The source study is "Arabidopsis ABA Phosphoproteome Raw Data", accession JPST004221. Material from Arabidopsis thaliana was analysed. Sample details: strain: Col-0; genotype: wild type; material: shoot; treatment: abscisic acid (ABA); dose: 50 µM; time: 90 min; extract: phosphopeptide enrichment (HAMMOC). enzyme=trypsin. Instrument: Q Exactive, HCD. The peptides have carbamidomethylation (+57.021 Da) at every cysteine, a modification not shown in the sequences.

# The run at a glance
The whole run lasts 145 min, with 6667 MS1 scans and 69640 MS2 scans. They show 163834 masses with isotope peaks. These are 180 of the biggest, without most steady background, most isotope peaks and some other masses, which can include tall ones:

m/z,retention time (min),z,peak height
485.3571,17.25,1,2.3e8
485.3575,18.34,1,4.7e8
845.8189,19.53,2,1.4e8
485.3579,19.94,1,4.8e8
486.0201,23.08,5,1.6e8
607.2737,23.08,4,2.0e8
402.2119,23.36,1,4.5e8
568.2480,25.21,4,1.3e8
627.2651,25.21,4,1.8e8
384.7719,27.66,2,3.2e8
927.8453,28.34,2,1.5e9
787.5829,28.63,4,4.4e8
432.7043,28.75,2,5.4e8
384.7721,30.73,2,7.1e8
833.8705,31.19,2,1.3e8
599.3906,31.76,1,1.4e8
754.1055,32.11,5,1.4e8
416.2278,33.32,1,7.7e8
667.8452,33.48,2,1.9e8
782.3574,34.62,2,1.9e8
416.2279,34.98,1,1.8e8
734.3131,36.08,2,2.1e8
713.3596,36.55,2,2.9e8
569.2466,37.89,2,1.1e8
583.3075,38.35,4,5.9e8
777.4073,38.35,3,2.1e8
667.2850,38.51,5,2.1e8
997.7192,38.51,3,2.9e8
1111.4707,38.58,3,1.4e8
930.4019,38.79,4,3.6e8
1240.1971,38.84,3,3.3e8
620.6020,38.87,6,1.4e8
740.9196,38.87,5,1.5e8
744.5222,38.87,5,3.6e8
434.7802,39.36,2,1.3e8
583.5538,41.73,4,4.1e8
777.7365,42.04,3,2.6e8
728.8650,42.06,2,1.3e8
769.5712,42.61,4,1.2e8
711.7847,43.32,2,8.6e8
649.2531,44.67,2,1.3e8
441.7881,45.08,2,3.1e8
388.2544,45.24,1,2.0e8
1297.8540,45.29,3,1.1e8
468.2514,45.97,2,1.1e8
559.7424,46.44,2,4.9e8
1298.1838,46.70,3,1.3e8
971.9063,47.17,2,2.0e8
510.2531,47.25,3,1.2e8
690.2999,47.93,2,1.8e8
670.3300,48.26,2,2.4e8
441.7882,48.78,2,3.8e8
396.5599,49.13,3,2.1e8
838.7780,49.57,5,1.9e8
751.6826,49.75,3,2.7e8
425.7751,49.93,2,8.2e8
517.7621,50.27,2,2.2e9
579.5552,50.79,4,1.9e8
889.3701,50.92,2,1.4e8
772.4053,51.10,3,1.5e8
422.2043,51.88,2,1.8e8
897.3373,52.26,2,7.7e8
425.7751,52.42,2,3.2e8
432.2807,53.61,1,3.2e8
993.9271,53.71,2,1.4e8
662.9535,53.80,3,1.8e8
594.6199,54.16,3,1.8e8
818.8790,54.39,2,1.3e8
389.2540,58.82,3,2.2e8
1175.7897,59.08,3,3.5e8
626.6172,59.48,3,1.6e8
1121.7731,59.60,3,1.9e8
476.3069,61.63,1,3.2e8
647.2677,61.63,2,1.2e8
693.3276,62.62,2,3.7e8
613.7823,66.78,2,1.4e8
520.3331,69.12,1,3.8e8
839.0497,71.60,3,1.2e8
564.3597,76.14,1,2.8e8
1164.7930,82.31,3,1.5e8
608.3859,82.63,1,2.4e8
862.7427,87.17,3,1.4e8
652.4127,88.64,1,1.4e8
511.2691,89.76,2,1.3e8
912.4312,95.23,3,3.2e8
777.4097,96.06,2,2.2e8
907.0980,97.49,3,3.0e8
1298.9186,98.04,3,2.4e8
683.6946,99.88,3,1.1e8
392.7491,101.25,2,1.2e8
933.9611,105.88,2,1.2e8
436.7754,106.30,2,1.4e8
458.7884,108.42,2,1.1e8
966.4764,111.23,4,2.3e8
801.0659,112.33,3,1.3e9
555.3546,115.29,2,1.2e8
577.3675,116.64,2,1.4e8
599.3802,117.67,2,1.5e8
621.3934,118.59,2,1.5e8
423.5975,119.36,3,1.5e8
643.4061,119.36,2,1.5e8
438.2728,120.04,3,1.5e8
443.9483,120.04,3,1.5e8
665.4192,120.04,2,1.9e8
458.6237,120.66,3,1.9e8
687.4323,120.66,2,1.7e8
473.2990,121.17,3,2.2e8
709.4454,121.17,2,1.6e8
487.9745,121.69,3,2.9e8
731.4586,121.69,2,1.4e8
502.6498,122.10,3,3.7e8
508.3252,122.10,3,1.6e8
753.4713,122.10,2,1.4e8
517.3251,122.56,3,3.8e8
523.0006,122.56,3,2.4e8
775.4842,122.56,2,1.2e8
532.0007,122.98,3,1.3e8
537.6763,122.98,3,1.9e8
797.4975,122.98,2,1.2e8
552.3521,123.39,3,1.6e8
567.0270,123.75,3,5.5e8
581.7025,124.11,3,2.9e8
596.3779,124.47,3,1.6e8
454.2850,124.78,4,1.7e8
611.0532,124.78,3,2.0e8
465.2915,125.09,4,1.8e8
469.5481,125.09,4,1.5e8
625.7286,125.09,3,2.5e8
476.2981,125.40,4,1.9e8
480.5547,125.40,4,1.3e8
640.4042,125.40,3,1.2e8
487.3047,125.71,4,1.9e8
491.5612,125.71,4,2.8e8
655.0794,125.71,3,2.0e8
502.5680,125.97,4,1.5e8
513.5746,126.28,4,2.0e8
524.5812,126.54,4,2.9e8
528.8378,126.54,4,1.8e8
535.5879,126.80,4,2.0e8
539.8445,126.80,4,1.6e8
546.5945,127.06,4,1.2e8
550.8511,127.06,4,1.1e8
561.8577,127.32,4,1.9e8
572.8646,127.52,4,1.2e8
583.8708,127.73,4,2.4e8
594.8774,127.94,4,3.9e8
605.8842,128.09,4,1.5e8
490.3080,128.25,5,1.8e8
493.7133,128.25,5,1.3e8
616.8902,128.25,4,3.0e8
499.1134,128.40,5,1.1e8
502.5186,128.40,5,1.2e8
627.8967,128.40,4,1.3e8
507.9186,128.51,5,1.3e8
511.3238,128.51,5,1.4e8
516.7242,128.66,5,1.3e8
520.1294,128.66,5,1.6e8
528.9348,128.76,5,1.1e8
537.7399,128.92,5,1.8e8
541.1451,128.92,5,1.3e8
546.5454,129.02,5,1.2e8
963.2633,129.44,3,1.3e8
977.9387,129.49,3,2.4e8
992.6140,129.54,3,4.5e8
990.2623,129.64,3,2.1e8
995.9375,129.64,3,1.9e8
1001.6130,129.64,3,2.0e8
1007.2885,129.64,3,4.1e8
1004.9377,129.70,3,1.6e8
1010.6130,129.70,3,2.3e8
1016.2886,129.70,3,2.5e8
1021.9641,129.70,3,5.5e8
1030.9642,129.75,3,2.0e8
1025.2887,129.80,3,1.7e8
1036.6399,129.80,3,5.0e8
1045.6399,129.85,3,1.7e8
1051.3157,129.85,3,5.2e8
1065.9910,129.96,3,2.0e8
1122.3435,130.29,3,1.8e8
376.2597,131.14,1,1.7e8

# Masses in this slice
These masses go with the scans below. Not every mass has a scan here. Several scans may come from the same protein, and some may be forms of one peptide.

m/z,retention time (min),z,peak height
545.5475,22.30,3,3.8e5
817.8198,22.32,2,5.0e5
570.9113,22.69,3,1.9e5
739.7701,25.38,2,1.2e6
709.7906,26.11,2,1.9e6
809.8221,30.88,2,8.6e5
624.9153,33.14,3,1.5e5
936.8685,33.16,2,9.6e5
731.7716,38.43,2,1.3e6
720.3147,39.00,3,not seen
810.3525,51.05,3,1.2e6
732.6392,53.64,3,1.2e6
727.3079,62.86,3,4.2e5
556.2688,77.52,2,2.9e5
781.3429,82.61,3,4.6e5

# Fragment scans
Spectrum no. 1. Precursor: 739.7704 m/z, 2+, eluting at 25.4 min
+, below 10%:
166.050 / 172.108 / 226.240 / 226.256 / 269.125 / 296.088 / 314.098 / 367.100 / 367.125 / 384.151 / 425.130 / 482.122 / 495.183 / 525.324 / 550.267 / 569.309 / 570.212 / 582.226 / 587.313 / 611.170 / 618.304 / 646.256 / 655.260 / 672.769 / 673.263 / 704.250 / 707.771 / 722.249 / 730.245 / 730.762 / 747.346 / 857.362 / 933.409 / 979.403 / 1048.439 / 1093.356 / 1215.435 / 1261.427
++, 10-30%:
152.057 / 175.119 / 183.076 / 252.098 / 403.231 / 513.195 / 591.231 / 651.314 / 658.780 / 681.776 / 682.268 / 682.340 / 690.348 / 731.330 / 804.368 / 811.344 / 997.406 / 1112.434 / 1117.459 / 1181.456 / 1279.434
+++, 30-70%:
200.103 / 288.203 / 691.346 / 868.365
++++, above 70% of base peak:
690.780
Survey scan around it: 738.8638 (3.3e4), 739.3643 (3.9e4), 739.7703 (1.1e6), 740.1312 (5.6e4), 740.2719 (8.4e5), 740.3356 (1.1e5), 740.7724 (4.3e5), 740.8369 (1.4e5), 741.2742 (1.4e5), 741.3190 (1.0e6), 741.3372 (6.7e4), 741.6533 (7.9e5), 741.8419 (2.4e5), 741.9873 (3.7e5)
Best hit: AQS[+79.9663]DEGCTM[+15.9949]DLR (confident, 99%)
Fragment ions:
172.108 → a2
175.119 → y1
183.076 → b2-NH3
200.103 → b2
269.125 → b3-H3PO4
288.203 → y2
367.100 → b3
384.151 → b4-H3PO4
403.231 → y3
513.195 → b5-H3PO4
550.267 → y4
570.212 → b6-H3PO4
587.313 → y5-CH4SO
591.231 → y10-H3PO4++
611.170 → b5
651.314 → y5
655.260 → y11-H3PO4++
690.780 → p-H3PO4++
704.250 → y11++
707.771 → p-CH4SO++
730.245 → b7-H3PO4
730.762 → p-H2O++
747.346 → y6-CH4SO
804.368 → y7-CH4SO
811.344 → y6
868.365 → y7
933.409 → y8-CH4SO
979.403 → y8-H2O
997.406 → y8
1048.439 → y9-CH4SO
1093.356 → b10-H3PO4
1112.434 → y9
1181.456 → y10-H3PO4
1215.435 → y10-CH4SO
1261.427 → y10-H2O
1279.434 → y10

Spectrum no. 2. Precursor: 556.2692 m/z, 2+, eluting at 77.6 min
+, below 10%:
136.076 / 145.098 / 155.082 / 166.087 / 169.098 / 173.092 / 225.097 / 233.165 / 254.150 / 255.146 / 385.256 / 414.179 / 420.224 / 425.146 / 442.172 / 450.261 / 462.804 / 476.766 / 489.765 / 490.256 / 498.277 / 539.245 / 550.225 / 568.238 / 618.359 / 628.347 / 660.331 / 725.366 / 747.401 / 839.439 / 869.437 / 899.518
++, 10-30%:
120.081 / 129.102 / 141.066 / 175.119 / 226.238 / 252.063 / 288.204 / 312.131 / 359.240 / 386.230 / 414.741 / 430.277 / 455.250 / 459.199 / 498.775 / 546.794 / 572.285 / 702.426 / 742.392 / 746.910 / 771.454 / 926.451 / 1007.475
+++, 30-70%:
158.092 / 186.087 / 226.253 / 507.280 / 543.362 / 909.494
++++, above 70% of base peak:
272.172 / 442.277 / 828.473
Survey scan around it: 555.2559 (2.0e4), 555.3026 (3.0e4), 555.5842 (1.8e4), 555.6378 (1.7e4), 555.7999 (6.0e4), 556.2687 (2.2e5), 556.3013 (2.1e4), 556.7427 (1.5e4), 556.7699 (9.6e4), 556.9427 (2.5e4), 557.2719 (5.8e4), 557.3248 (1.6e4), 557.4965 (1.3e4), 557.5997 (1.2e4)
Best hit: NAGS[+79.9663]FIGIPR (confident, 99%)
Fragment ions:
120.081 → imm(F)
158.092 → a2
175.119 → y1
186.087 → b2
225.097 → b3-H2O
255.146 → y2-NH3
272.172 → y2
312.131 → b4-H3PO4
385.256 → y3
386.230 → y7-H3PO4++
414.741 → y8-H3PO4++
442.277 → y4
450.261 → y9-H3PO4++
459.199 → b5-H3PO4
507.280 → p-H3PO4++
572.285 → b6-H3PO4
702.426 → y6
742.392 → b8-H3PO4
771.454 → y7-H3PO4
828.473 → y8-H3PO4
839.439 → b9-H3PO4
869.437 → y7
899.518 → y9-H3PO4
926.451 → y8

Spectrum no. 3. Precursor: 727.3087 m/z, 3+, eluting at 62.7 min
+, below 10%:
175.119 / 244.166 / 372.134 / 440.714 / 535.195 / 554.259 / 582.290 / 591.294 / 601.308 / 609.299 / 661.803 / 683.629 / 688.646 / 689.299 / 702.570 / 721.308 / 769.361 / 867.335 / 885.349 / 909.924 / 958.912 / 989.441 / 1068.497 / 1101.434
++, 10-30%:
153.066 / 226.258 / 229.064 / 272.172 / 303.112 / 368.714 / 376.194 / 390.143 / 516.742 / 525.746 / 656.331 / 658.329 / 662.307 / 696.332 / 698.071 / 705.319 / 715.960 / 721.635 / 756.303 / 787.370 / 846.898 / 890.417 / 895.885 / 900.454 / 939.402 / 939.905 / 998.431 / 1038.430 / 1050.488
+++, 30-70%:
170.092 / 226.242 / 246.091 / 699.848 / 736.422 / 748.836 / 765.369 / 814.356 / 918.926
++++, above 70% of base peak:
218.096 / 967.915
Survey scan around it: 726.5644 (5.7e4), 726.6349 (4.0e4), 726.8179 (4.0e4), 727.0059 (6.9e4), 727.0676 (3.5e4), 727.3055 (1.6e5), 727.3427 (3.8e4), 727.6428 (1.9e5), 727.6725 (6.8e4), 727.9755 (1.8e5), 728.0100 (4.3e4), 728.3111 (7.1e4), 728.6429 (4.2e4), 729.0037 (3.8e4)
Best hit: NMGSYMSSSQGFS[+79.9663]PPRNPR (confident, 98%)
Fragment ions:
175.119 → y1
218.096 → a2
229.064 → b2-NH3
246.091 → b2
272.172 → y2
303.112 → b3
368.714 → y6++
372.134 → b4-H2O
390.143 → b4
516.742 → y8-H2O++
525.746 → y8++
535.195 → b5-H2O
554.259 → y9++
656.331 → y12-H3PO4++
661.803 → y11++
662.307 → y11++ iso1
699.848 → y13-H3PO4++
705.319 → y12++
721.308 → p-H2O+++
721.635 → p-NH3+++
736.422 → y6
748.836 → y13++
765.369 → y14-H3PO4++
814.356 → y14++
846.898 → y15-H3PO4++
890.417 → y16-H3PO4++
895.885 → y15++
918.926 → y17-H3PO4++
939.402 → y16++
939.905 → y16++ iso1
958.912 → y17-H2O++
967.915 → y17++
1050.488 → y8

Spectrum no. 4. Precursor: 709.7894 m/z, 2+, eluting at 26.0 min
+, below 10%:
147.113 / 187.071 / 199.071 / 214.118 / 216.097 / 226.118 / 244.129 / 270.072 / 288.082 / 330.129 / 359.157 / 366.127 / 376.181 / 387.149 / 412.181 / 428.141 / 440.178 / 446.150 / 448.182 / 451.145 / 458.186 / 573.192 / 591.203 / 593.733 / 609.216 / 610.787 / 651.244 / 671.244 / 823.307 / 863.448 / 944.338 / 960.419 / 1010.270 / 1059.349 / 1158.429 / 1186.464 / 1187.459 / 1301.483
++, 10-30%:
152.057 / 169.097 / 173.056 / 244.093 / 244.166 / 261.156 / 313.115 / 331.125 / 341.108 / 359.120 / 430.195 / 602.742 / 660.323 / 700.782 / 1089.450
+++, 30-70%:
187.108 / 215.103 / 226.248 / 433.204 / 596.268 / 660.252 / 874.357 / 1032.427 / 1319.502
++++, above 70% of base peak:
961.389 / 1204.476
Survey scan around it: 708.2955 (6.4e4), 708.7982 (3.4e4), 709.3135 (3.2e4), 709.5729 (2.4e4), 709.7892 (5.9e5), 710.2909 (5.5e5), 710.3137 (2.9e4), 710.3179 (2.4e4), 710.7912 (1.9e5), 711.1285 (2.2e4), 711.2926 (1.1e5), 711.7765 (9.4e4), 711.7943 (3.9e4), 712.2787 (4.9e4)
Best hit: VDN[+0.9840]GASYDYGDNK (confident, 99%)
Fragment ions:
147.113 → y1
173.056 → int N[+0.9840]G
187.108 → a2
215.103 → b2
216.097 → int GAS
244.093 → int N[+0.9840]GA
244.129 → y2-NH3
261.156 → y2
288.082 → int DN[+0.9840]G
330.129 → b3
331.125 → int N[+0.9840]GAS
359.120 → int DN[+0.9840]GA
359.157 → y3-NH3
366.127 → int SYD
376.181 → y3
387.149 → b4
430.195 → a5
433.204 → y4
440.178 → b5-H2O
451.145 → int DYGD
458.186 → b5
593.733 → y11-H2O++
596.268 → y5
602.742 → y11++
651.244 → y12-H2O++
660.252 → y12++
700.782 → p-H2O++
823.307 → b8
874.357 → y7
961.389 → y8
1032.427 → y9
1089.450 → y10
1158.429 → b11
1186.464 → y11-H2O
1187.459 → y11-H2O iso1
1204.476 → y11
1301.483 → y12-H2O
1319.502 → y12

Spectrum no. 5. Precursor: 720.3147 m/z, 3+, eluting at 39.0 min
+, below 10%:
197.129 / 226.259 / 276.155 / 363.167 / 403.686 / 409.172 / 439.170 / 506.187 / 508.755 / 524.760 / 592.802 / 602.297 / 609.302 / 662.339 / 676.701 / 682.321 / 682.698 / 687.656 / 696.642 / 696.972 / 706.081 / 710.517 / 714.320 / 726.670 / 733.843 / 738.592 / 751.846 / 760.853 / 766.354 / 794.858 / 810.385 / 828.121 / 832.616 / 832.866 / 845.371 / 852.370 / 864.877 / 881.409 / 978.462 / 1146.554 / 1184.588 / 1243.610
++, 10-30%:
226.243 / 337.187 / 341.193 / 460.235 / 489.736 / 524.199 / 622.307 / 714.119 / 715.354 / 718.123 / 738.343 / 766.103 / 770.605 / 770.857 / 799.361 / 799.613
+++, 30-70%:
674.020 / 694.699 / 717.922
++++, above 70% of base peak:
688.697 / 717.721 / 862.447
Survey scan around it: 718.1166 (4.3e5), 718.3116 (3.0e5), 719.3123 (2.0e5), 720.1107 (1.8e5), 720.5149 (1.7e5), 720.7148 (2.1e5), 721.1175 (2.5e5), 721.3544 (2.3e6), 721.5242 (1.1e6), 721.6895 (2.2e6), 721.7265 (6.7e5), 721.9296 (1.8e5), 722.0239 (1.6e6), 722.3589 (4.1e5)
Best hit: APM[+15.9949]GSSSSSTLTEHNS[+79.9663]LTGAK (doubtful, 25%); APM[+15.9949]GSSSSSTLTEHNSLT[+79.9663]GAK (doubtful, 5%); APM[+15.9949]GSSSSSTLT[+79.9663]EHNSLTGAK (doubtful, 5%); APM[+15.9949]GS[+79.9663]SSSSTLTEHNSLTGAK (doubtful, 5%)
Positional isomers that this scan does not fully resolve.
Fragment ions (top candidate):
687.656 → p-H3PO4+++
696.642 → y20+++
696.972 → y20+++ iso1
714.320 → p-H2O+++

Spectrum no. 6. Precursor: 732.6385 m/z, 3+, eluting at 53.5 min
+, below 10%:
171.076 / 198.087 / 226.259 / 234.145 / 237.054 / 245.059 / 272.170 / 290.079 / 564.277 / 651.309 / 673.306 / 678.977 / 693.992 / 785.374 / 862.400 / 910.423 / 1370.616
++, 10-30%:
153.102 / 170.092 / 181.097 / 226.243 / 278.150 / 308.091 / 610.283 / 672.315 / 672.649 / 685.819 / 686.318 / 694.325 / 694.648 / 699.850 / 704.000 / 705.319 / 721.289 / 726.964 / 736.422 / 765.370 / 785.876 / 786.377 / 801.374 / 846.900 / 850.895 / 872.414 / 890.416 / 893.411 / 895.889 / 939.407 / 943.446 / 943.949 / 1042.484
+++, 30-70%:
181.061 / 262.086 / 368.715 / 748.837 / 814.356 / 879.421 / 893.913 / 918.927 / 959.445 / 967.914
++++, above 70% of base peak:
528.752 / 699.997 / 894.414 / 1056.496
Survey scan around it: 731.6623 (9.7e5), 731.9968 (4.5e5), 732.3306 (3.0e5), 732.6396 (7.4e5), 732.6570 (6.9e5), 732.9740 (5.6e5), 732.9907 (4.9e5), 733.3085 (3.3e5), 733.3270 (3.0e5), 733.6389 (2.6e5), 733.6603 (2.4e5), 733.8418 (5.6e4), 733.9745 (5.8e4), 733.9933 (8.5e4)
Compared with scan 3, this peptide measures about 15.99 Da heavier. Recurring here: that scan's y6, y6++, y12++, y13++, y14++, y15++, y16++ and y17++. Shifted by that mass: scan 3's b2 to 262.086.
Best hit: NM[+15.9949]GSYMSSSQGFS[+79.9663]PPRNPR (leaning, 65%); NM[+15.9949]GSYMSS[+79.9663]SQGFSPPRNPR (doubtful, 15%); NM[+15.9949]GSYMSSS[+79.9663]QGFSPPRNPR (doubtful, 10%)
Positional isomers that this scan does not fully resolve.
Fragment ions (top candidate):
198.087 → b2-CH4SO
245.059 → b2-NH3
262.086 → b2
272.170 → y2
368.715 → y6++
699.850 → y13-H3PO4++
705.319 → y12++
726.964 → p-NH3+++
736.422 → y6
748.837 → y13++
765.370 → y14-H3PO4++
814.356 → y14++
846.900 → y15-H3PO4++
890.416 → y16-H3PO4++
895.889 → y15++
918.927 → y17-H3PO4++
939.407 → y16++
967.914 → y17++

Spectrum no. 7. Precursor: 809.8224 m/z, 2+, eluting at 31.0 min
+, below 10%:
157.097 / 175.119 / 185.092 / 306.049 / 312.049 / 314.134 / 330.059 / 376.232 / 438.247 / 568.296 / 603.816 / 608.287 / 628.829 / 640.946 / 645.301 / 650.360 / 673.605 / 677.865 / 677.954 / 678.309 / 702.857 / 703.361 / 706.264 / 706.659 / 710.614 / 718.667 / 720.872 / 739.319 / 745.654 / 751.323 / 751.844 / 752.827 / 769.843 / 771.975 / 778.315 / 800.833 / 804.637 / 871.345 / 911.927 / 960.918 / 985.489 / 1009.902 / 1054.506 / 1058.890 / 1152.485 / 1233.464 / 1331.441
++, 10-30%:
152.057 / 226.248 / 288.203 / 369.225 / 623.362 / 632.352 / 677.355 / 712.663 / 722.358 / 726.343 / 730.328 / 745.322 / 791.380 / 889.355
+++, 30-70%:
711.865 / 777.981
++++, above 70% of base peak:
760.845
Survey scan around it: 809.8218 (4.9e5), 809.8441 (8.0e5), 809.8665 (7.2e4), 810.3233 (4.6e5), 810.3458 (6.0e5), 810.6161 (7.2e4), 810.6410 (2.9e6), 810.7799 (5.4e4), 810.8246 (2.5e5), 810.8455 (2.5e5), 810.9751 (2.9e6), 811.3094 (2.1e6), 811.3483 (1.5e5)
Best hit: RAQS[+79.9663]DEGCTMDLR (tentative, 45%); RAQSDEGCT[+79.9663]MDLR (doubtful, 15%)
Positional isomers that this scan does not fully resolve.
Fragment ions (top candidate):
175.119 → y1
288.203 → y2
760.845 → p-H3PO4++
778.315 → y6-NH3
1233.464 → b11-H3PO4
1331.441 → b11

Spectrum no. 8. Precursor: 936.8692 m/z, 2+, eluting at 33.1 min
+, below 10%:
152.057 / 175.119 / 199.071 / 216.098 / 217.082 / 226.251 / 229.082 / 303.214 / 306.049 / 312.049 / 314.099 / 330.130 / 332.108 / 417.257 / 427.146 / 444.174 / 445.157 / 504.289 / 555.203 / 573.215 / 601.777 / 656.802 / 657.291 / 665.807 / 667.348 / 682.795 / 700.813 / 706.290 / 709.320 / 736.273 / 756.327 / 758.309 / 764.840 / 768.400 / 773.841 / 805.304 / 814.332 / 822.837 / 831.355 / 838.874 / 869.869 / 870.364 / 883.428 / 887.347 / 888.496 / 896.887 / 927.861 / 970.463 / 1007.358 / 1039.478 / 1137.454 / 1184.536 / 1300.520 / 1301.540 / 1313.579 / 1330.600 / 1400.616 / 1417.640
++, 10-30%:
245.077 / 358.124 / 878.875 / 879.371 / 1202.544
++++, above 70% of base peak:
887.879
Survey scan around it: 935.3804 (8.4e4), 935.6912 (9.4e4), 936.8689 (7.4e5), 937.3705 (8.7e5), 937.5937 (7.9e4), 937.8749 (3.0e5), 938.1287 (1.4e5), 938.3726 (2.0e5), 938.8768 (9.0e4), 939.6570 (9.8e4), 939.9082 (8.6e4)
Best hit: [+42.0106]-ADESQYS[+79.9663]SDTYSNKR (confident, 98%)
Fragment ions:
175.119 → y1
199.071 → int ES-H2O
216.098 → int SQ
217.082 → int ES
229.082 → b2
245.077 → int DE
303.214 → y2
314.099 → int DES-H2O
330.130 → a3
332.108 → int DES
358.124 → b3
417.257 → y3
427.146 → b4-H2O
445.157 → b4
504.289 → y4
555.203 → b5-H2O
573.215 → b5
601.777 → y10-H3PO4++
665.807 → y11-H3PO4++
667.348 → y5
709.320 → y12-H3PO4++
736.273 → b6
758.309 → y12++
768.400 → y6
773.841 → y13-H3PO4++
805.304 → b7-H3PO4
822.837 → y13++
831.355 → y14-H3PO4++
883.428 → y7
887.879 → p-H3PO4++
927.861 → p-H2O++
970.463 → y8
1007.358 → b9-H3PO4
1039.478 → y9-H3PO4
1137.454 → y9
1202.544 → y10-H3PO4
1300.520 → y10
1330.600 → y11-H3PO4
1417.640 → y12-H3PO4

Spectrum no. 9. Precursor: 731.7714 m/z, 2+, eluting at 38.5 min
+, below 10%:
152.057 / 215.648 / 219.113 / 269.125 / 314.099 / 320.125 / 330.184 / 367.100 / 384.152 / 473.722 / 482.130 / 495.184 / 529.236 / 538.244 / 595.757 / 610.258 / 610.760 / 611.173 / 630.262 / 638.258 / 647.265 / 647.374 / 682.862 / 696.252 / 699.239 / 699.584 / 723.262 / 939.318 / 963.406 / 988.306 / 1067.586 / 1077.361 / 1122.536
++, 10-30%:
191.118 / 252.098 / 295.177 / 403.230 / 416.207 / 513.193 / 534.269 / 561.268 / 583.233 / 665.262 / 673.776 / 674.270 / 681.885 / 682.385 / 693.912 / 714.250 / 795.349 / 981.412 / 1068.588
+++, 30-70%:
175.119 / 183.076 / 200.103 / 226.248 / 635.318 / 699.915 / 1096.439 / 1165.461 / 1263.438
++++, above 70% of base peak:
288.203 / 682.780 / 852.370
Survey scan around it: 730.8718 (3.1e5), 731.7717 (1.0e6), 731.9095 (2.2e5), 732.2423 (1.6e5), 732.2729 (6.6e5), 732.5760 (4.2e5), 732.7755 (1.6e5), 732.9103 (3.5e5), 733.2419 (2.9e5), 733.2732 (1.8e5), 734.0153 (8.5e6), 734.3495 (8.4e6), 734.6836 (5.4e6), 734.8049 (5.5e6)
Relative to scan 1, the neutral mass is about 16.00 Da lighter. The peaks in common include scan 1's b2, b3, b5, y1, y2 and y3. Moved by the same mass: that scan's y4 to 534.269, y5 to 635.318, y6 to 795.349, y7 to 852.370, y8 to 981.412.
Best hit: AQS[+79.9663]DEGCTMDLR (confident, 99%)
Fragment ions:
175.119 → y1
183.076 → b2-NH3
200.103 → b2
269.125 → b3-H3PO4
288.203 → y2
367.100 → b3
384.152 → b4-H3PO4
403.230 → y3
482.130 → b4
513.193 → b5-H3PO4
534.269 → y4
583.233 → y10-H3PO4++
611.173 → b5
635.318 → y5
647.265 → y11-H3PO4++
682.780 → p-H3PO4++
696.252 → y11++
723.262 → p-NH3++
795.349 → y6
852.370 → y7
963.406 → y8-H2O
981.412 → y8
1077.361 → b10-H3PO4
1096.439 → y9
1165.461 → y10-H3PO4
1263.438 → y10

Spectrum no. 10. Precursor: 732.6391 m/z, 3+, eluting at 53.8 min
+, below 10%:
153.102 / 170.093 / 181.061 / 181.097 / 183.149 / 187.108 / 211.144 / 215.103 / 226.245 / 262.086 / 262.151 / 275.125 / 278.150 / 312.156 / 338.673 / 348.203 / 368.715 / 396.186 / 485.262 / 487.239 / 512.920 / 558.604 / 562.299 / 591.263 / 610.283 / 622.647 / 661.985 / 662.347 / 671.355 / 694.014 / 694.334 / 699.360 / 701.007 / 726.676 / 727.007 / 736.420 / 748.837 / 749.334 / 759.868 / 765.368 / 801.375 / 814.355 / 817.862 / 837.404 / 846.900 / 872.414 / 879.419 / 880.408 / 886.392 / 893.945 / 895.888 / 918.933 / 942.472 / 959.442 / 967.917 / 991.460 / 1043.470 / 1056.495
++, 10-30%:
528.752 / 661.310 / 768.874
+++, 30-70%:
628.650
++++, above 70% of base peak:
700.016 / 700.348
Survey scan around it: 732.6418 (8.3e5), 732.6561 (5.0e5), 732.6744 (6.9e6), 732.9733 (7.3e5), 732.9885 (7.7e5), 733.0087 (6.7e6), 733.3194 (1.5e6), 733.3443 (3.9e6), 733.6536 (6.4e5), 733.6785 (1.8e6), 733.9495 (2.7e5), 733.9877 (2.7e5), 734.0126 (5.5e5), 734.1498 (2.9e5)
Compared with scan 3, this peptide measures about 15.99 Da heavier. The peaks in common include scan 3's y6, y6++, y13++, y14++, y15++ and y17++. Moved by the same mass: scan 3's b2 to 262.086.
Best hit: NM[+15.9949]GSYMSSSQGFS[+79.9663]PPRNPR (leaning, 80%)
Fragment ions:
262.086 → b2
368.715 → y6++
736.420 → y6
748.837 → y13++
765.368 → y14-H3PO4++
814.355 → y14++
846.900 → y15-H3PO4++
886.392 → y7-NH3
895.888 → y15++
918.933 → y17-H3PO4++
967.917 → y17++

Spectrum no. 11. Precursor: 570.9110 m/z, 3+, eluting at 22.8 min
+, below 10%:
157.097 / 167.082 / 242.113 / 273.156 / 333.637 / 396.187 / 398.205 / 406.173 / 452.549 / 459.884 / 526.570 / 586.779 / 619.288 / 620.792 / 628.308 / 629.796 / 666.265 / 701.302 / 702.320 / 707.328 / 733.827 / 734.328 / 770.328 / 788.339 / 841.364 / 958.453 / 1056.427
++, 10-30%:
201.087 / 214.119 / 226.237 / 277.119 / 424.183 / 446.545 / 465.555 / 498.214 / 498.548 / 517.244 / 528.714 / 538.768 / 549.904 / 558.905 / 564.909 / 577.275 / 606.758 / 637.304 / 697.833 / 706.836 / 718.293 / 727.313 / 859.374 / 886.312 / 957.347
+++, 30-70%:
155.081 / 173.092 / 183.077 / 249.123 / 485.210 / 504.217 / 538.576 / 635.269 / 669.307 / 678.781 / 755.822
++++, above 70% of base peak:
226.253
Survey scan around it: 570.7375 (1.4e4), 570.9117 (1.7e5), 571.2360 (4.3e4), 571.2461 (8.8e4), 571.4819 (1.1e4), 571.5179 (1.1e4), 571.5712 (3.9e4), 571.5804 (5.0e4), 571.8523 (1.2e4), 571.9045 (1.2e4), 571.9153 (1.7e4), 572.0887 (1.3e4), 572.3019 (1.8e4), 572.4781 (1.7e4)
Best hit: EAGPSGGVVASSS[+79.9663]M[+15.9949]NHK (tentative, 50%); EAGPSGGVVASS[+79.9663]SM[+15.9949]NHK (doubtful, 35%); EAGPSGGVVAS[+79.9663]SSM[+15.9949]NHK (doubtful, 15%)
Positional isomers that this scan does not fully resolve.
Fragment ions (top candidate):
173.092 → a2
183.077 → b2-H2O
201.087 → b2
214.119 → int GGV
242.113 → int GPS
398.205 → int PSGGV
424.183 → b5-H2O
485.210 → y14+++
504.217 → y15+++
528.714 → y9++
564.909 → p-H2O+++
606.758 → y11++
629.796 → y13-H3PO4++
635.269 → y12++
678.781 → y13++
701.302 → y6-H3PO4
706.836 → y15-H3PO4++
727.313 → y14++
733.827 → b16-H3PO4++
734.328 → b16-H3PO4++ iso1
755.822 → y15++
788.339 → y7-H3PO4
859.374 → y8-H3PO4
886.312 → y7
957.347 → y8
1056.427 → y9

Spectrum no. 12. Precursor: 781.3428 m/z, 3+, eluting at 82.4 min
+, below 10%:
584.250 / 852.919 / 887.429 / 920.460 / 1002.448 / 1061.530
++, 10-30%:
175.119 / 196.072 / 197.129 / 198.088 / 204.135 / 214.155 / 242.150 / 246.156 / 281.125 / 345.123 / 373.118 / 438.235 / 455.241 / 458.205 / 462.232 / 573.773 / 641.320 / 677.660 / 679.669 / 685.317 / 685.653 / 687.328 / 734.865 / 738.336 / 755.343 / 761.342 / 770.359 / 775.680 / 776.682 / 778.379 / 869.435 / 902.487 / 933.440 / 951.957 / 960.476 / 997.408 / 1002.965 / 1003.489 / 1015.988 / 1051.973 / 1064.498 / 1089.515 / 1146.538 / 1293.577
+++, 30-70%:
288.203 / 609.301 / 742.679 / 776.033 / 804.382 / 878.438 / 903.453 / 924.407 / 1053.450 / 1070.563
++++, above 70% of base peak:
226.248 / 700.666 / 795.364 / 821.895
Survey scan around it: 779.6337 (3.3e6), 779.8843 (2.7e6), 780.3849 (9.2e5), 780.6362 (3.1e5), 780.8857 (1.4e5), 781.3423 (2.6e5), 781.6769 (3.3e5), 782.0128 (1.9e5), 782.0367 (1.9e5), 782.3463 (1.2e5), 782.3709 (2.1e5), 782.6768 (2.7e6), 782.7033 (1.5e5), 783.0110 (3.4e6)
Best hit: GS[+79.9663]SQM[+15.9949]ISSSSSHPAWALEDLR (tentative, 55%); GSS[+79.9663]QM[+15.9949]ISSSSSHPAWALEDLR (tentative, 45%)
Positional isomers that this scan does not fully resolve.
Fragment ions (top candidate):
175.119 → y1
288.203 → y2
677.660 → y18+++
734.865 → y13++
778.379 → y14++
821.895 → y15++
869.435 → y16-H2O++
878.438 → y16++
951.957 → y17++
1015.988 → y18++
1070.563 → y9

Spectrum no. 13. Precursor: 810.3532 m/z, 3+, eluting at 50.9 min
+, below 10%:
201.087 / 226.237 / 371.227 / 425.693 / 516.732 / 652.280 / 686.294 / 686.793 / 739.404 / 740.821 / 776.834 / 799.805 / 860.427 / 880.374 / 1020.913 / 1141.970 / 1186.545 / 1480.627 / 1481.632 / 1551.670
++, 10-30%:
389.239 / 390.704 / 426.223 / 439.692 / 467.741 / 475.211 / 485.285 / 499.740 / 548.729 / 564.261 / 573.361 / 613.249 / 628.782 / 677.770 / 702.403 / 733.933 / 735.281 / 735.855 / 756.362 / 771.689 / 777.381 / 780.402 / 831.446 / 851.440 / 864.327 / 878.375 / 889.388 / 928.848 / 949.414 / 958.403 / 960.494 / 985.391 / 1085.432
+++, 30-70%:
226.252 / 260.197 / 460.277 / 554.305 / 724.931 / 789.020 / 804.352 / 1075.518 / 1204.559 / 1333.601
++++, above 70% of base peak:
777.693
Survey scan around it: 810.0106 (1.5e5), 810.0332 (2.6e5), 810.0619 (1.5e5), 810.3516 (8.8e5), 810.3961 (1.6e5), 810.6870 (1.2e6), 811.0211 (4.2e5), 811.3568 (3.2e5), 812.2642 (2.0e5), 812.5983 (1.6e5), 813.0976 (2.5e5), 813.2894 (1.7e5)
Best hit: KRAES[+79.9663]PEAM[+15.9949]EEDEEEIAEIK (confident, 99%)
Fragment ions:
201.087 → int AE
260.197 → y2
371.227 → y3-H2O
389.239 → y3
390.704 → b7-H3PO4++
426.223 → b8-H3PO4++
439.692 → b7++
460.277 → y4
475.211 → b8++
485.285 → b4
499.740 → b9-H3PO4++
548.729 → b9++
554.305 → b5-H3PO4
564.261 → b10-H3PO4++
573.361 → y5
613.249 → b10++
628.782 → b11-H3PO4++
652.280 → b5
677.770 → b11++
686.294 → b12-H3PO4++
686.793 → b12-H3PO4++ iso1
702.403 → y6
735.281 → b12++
740.821 → y12++
777.693 → p-H3PO4+++
780.402 → b7-H3PO4
789.020 → p-CH4SO+++
799.805 → b13++
804.352 → p-H2O+++
831.446 → y7
851.440 → b8-H3PO4
864.327 → b14++
878.375 → b7
889.388 → y15++
928.848 → b15++
949.414 → b8
960.494 → y8
985.391 → b16++
1020.913 → b17++
1075.518 → y9
1085.432 → b18++
1141.970 → b19++
1186.545 → y10-H2O
1204.559 → y10
1333.601 → y11
1480.627 → y12
1481.632 → y12 iso1
1551.670 → y13

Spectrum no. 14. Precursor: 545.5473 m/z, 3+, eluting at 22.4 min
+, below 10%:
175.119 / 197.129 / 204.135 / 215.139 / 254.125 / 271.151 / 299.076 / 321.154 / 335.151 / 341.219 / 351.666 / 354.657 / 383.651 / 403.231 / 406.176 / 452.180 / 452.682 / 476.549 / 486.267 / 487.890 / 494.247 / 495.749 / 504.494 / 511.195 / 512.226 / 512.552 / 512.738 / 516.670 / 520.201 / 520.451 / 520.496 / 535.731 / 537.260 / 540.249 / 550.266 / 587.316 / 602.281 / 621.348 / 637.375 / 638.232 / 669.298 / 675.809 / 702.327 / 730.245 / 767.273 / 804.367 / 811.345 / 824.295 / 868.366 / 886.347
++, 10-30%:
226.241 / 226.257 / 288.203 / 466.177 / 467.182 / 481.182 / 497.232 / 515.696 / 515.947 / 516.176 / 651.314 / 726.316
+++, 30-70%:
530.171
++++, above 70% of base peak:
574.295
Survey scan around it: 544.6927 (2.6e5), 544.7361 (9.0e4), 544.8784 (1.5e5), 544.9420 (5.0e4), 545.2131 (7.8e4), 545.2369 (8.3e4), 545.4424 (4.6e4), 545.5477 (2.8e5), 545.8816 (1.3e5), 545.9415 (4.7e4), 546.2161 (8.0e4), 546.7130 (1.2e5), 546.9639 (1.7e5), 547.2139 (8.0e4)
Against scan 1, this peptide measures about 156.09 Da heavier. Recurring here: scan 1's y1, y2, y3, y4, y5, y6 and y7. Moved by the same mass: scan 1's b5 to 767.273 (b6 here).
Best hit: RAQS[+79.9663]DEGCTM[+15.9949]DLR (confident, 99%)
Fragment ions:
175.119 → y1
288.203 → y2
335.151 → b6-H3PO4++
403.231 → y3
406.176 → y6++
486.267 → y4-CH4SO
540.249 → b5-H3PO4
550.266 → y4
587.316 → y5-CH4SO
638.232 → b5
651.314 → y5
669.298 → b6-H3PO4
726.316 → b7-H3PO4
767.273 → b6
804.367 → y7-CH4SO
811.345 → y6
824.295 → b7
868.366 → y7
886.347 → b8-H3PO4

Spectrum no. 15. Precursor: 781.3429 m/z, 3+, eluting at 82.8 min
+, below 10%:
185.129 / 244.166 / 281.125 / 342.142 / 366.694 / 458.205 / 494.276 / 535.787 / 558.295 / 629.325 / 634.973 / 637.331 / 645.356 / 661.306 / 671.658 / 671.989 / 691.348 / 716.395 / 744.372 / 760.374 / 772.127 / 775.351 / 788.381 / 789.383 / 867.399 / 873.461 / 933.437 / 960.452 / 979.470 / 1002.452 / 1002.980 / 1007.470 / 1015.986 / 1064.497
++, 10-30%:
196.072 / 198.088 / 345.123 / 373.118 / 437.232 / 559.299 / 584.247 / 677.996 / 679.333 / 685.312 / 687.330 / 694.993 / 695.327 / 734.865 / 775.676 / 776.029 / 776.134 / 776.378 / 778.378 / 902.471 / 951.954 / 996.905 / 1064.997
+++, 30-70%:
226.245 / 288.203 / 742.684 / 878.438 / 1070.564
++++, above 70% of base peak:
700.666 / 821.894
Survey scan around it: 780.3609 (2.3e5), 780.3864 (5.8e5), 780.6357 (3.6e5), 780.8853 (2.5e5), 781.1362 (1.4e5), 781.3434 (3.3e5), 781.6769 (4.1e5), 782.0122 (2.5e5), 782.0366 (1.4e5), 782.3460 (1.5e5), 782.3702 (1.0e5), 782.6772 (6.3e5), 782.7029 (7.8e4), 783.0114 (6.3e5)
Best hit: GS[+79.9663]SQM[+15.9949]ISSSSSHPAWALEDLR (tentative, 55%); GSS[+79.9663]QM[+15.9949]ISSSSSHPAWALEDLR (tentative, 45%)
Positional isomers that this scan does not fully resolve.
Fragment ions (top candidate):
288.203 → y2
342.142 → b4-H3PO4
535.787 → y9++
645.356 → y5
691.348 → y12++
716.395 → y6
734.865 → y13++
778.378 → y14++
821.894 → y15++
878.438 → y16++
902.471 → y7
951.954 → y17++
1007.470 → y18-NH3++
1015.986 → y18++
1070.564 → y9

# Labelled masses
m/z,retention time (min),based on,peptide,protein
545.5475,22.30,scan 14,RAQS[+79.9663]DEGCTM[+15.9949]DLR,F20P5.10
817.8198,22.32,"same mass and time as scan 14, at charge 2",RAQS[+79.9663]DEGCTM[+15.9949]DLR,F20P5.10
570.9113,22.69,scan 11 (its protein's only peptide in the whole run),EAGPSGGVVASSS[+79.9663]M[+15.9949]NHK (site uncertain),MEKK2 (rests on one peptide)
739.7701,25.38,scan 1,AQS[+79.9663]DEGCTM[+15.9949]DLR,F20P5.10
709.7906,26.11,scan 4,VDN[+0.9840]GASYDYGDNK,K Homology domain-containing protein (A0A5S9X187)
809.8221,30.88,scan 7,RAQS[+79.9663]DEGCTMDLR (only a guess),"F20P5.10, if the peptide is right"
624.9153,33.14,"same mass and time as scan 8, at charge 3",[+42.0106]-ADESQYS[+79.9663]SDTYSNKR,K Homology domain-containing protein (A0A5S9X187)
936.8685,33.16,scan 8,[+42.0106]-ADESQYS[+79.9663]SDTYSNKR,K Homology domain-containing protein (A0A5S9X187)
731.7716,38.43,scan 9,AQS[+79.9663]DEGCTMDLR,F20P5.10
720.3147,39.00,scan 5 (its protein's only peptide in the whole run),APM[+15.9949]GSSSSSTLTEHNS[+79.9663]LTGAK (only a guess),"SYP43, if the peptide is right (rests on one peptide)"
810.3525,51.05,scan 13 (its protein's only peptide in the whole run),KRAES[+79.9663]PEAM[+15.9949]EEDEEEIAEIK,CDC48D (rests on one peptide)
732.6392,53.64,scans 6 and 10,NM[+15.9949]GSYMSSSQGFS[+79.9663]PPRNPR (uncertain),"F20P5.10, if the peptide is right"
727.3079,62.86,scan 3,NMGSYMSSSQGFS[+79.9663]PPRNPR,F20P5.10
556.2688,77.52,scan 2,NAGS[+79.9663]FIGIPR,F20P5.10
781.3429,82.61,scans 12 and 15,GS[+79.9663]SQM[+15.9949]ISSSSSHPAWALEDLR (site uncertain),F20P5.10

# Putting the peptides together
- Scans 1, 2, 3, 6, 9, 12, 14 and 15: 5 peptides of F20P5.10 protein (F20P5.10, O04528). These scans cover residues 136-148, 183-203, 222-231 and 334-352 of its 488 residues. Scans 7 and 10 may belong here too.
- Scans 4 and 8: 2 peptides of K Homology domain-containing protein (C24_LOCUS8841, A0A5S9X187). These scans cover residues 2-16 and 92-104 of its 637 residues.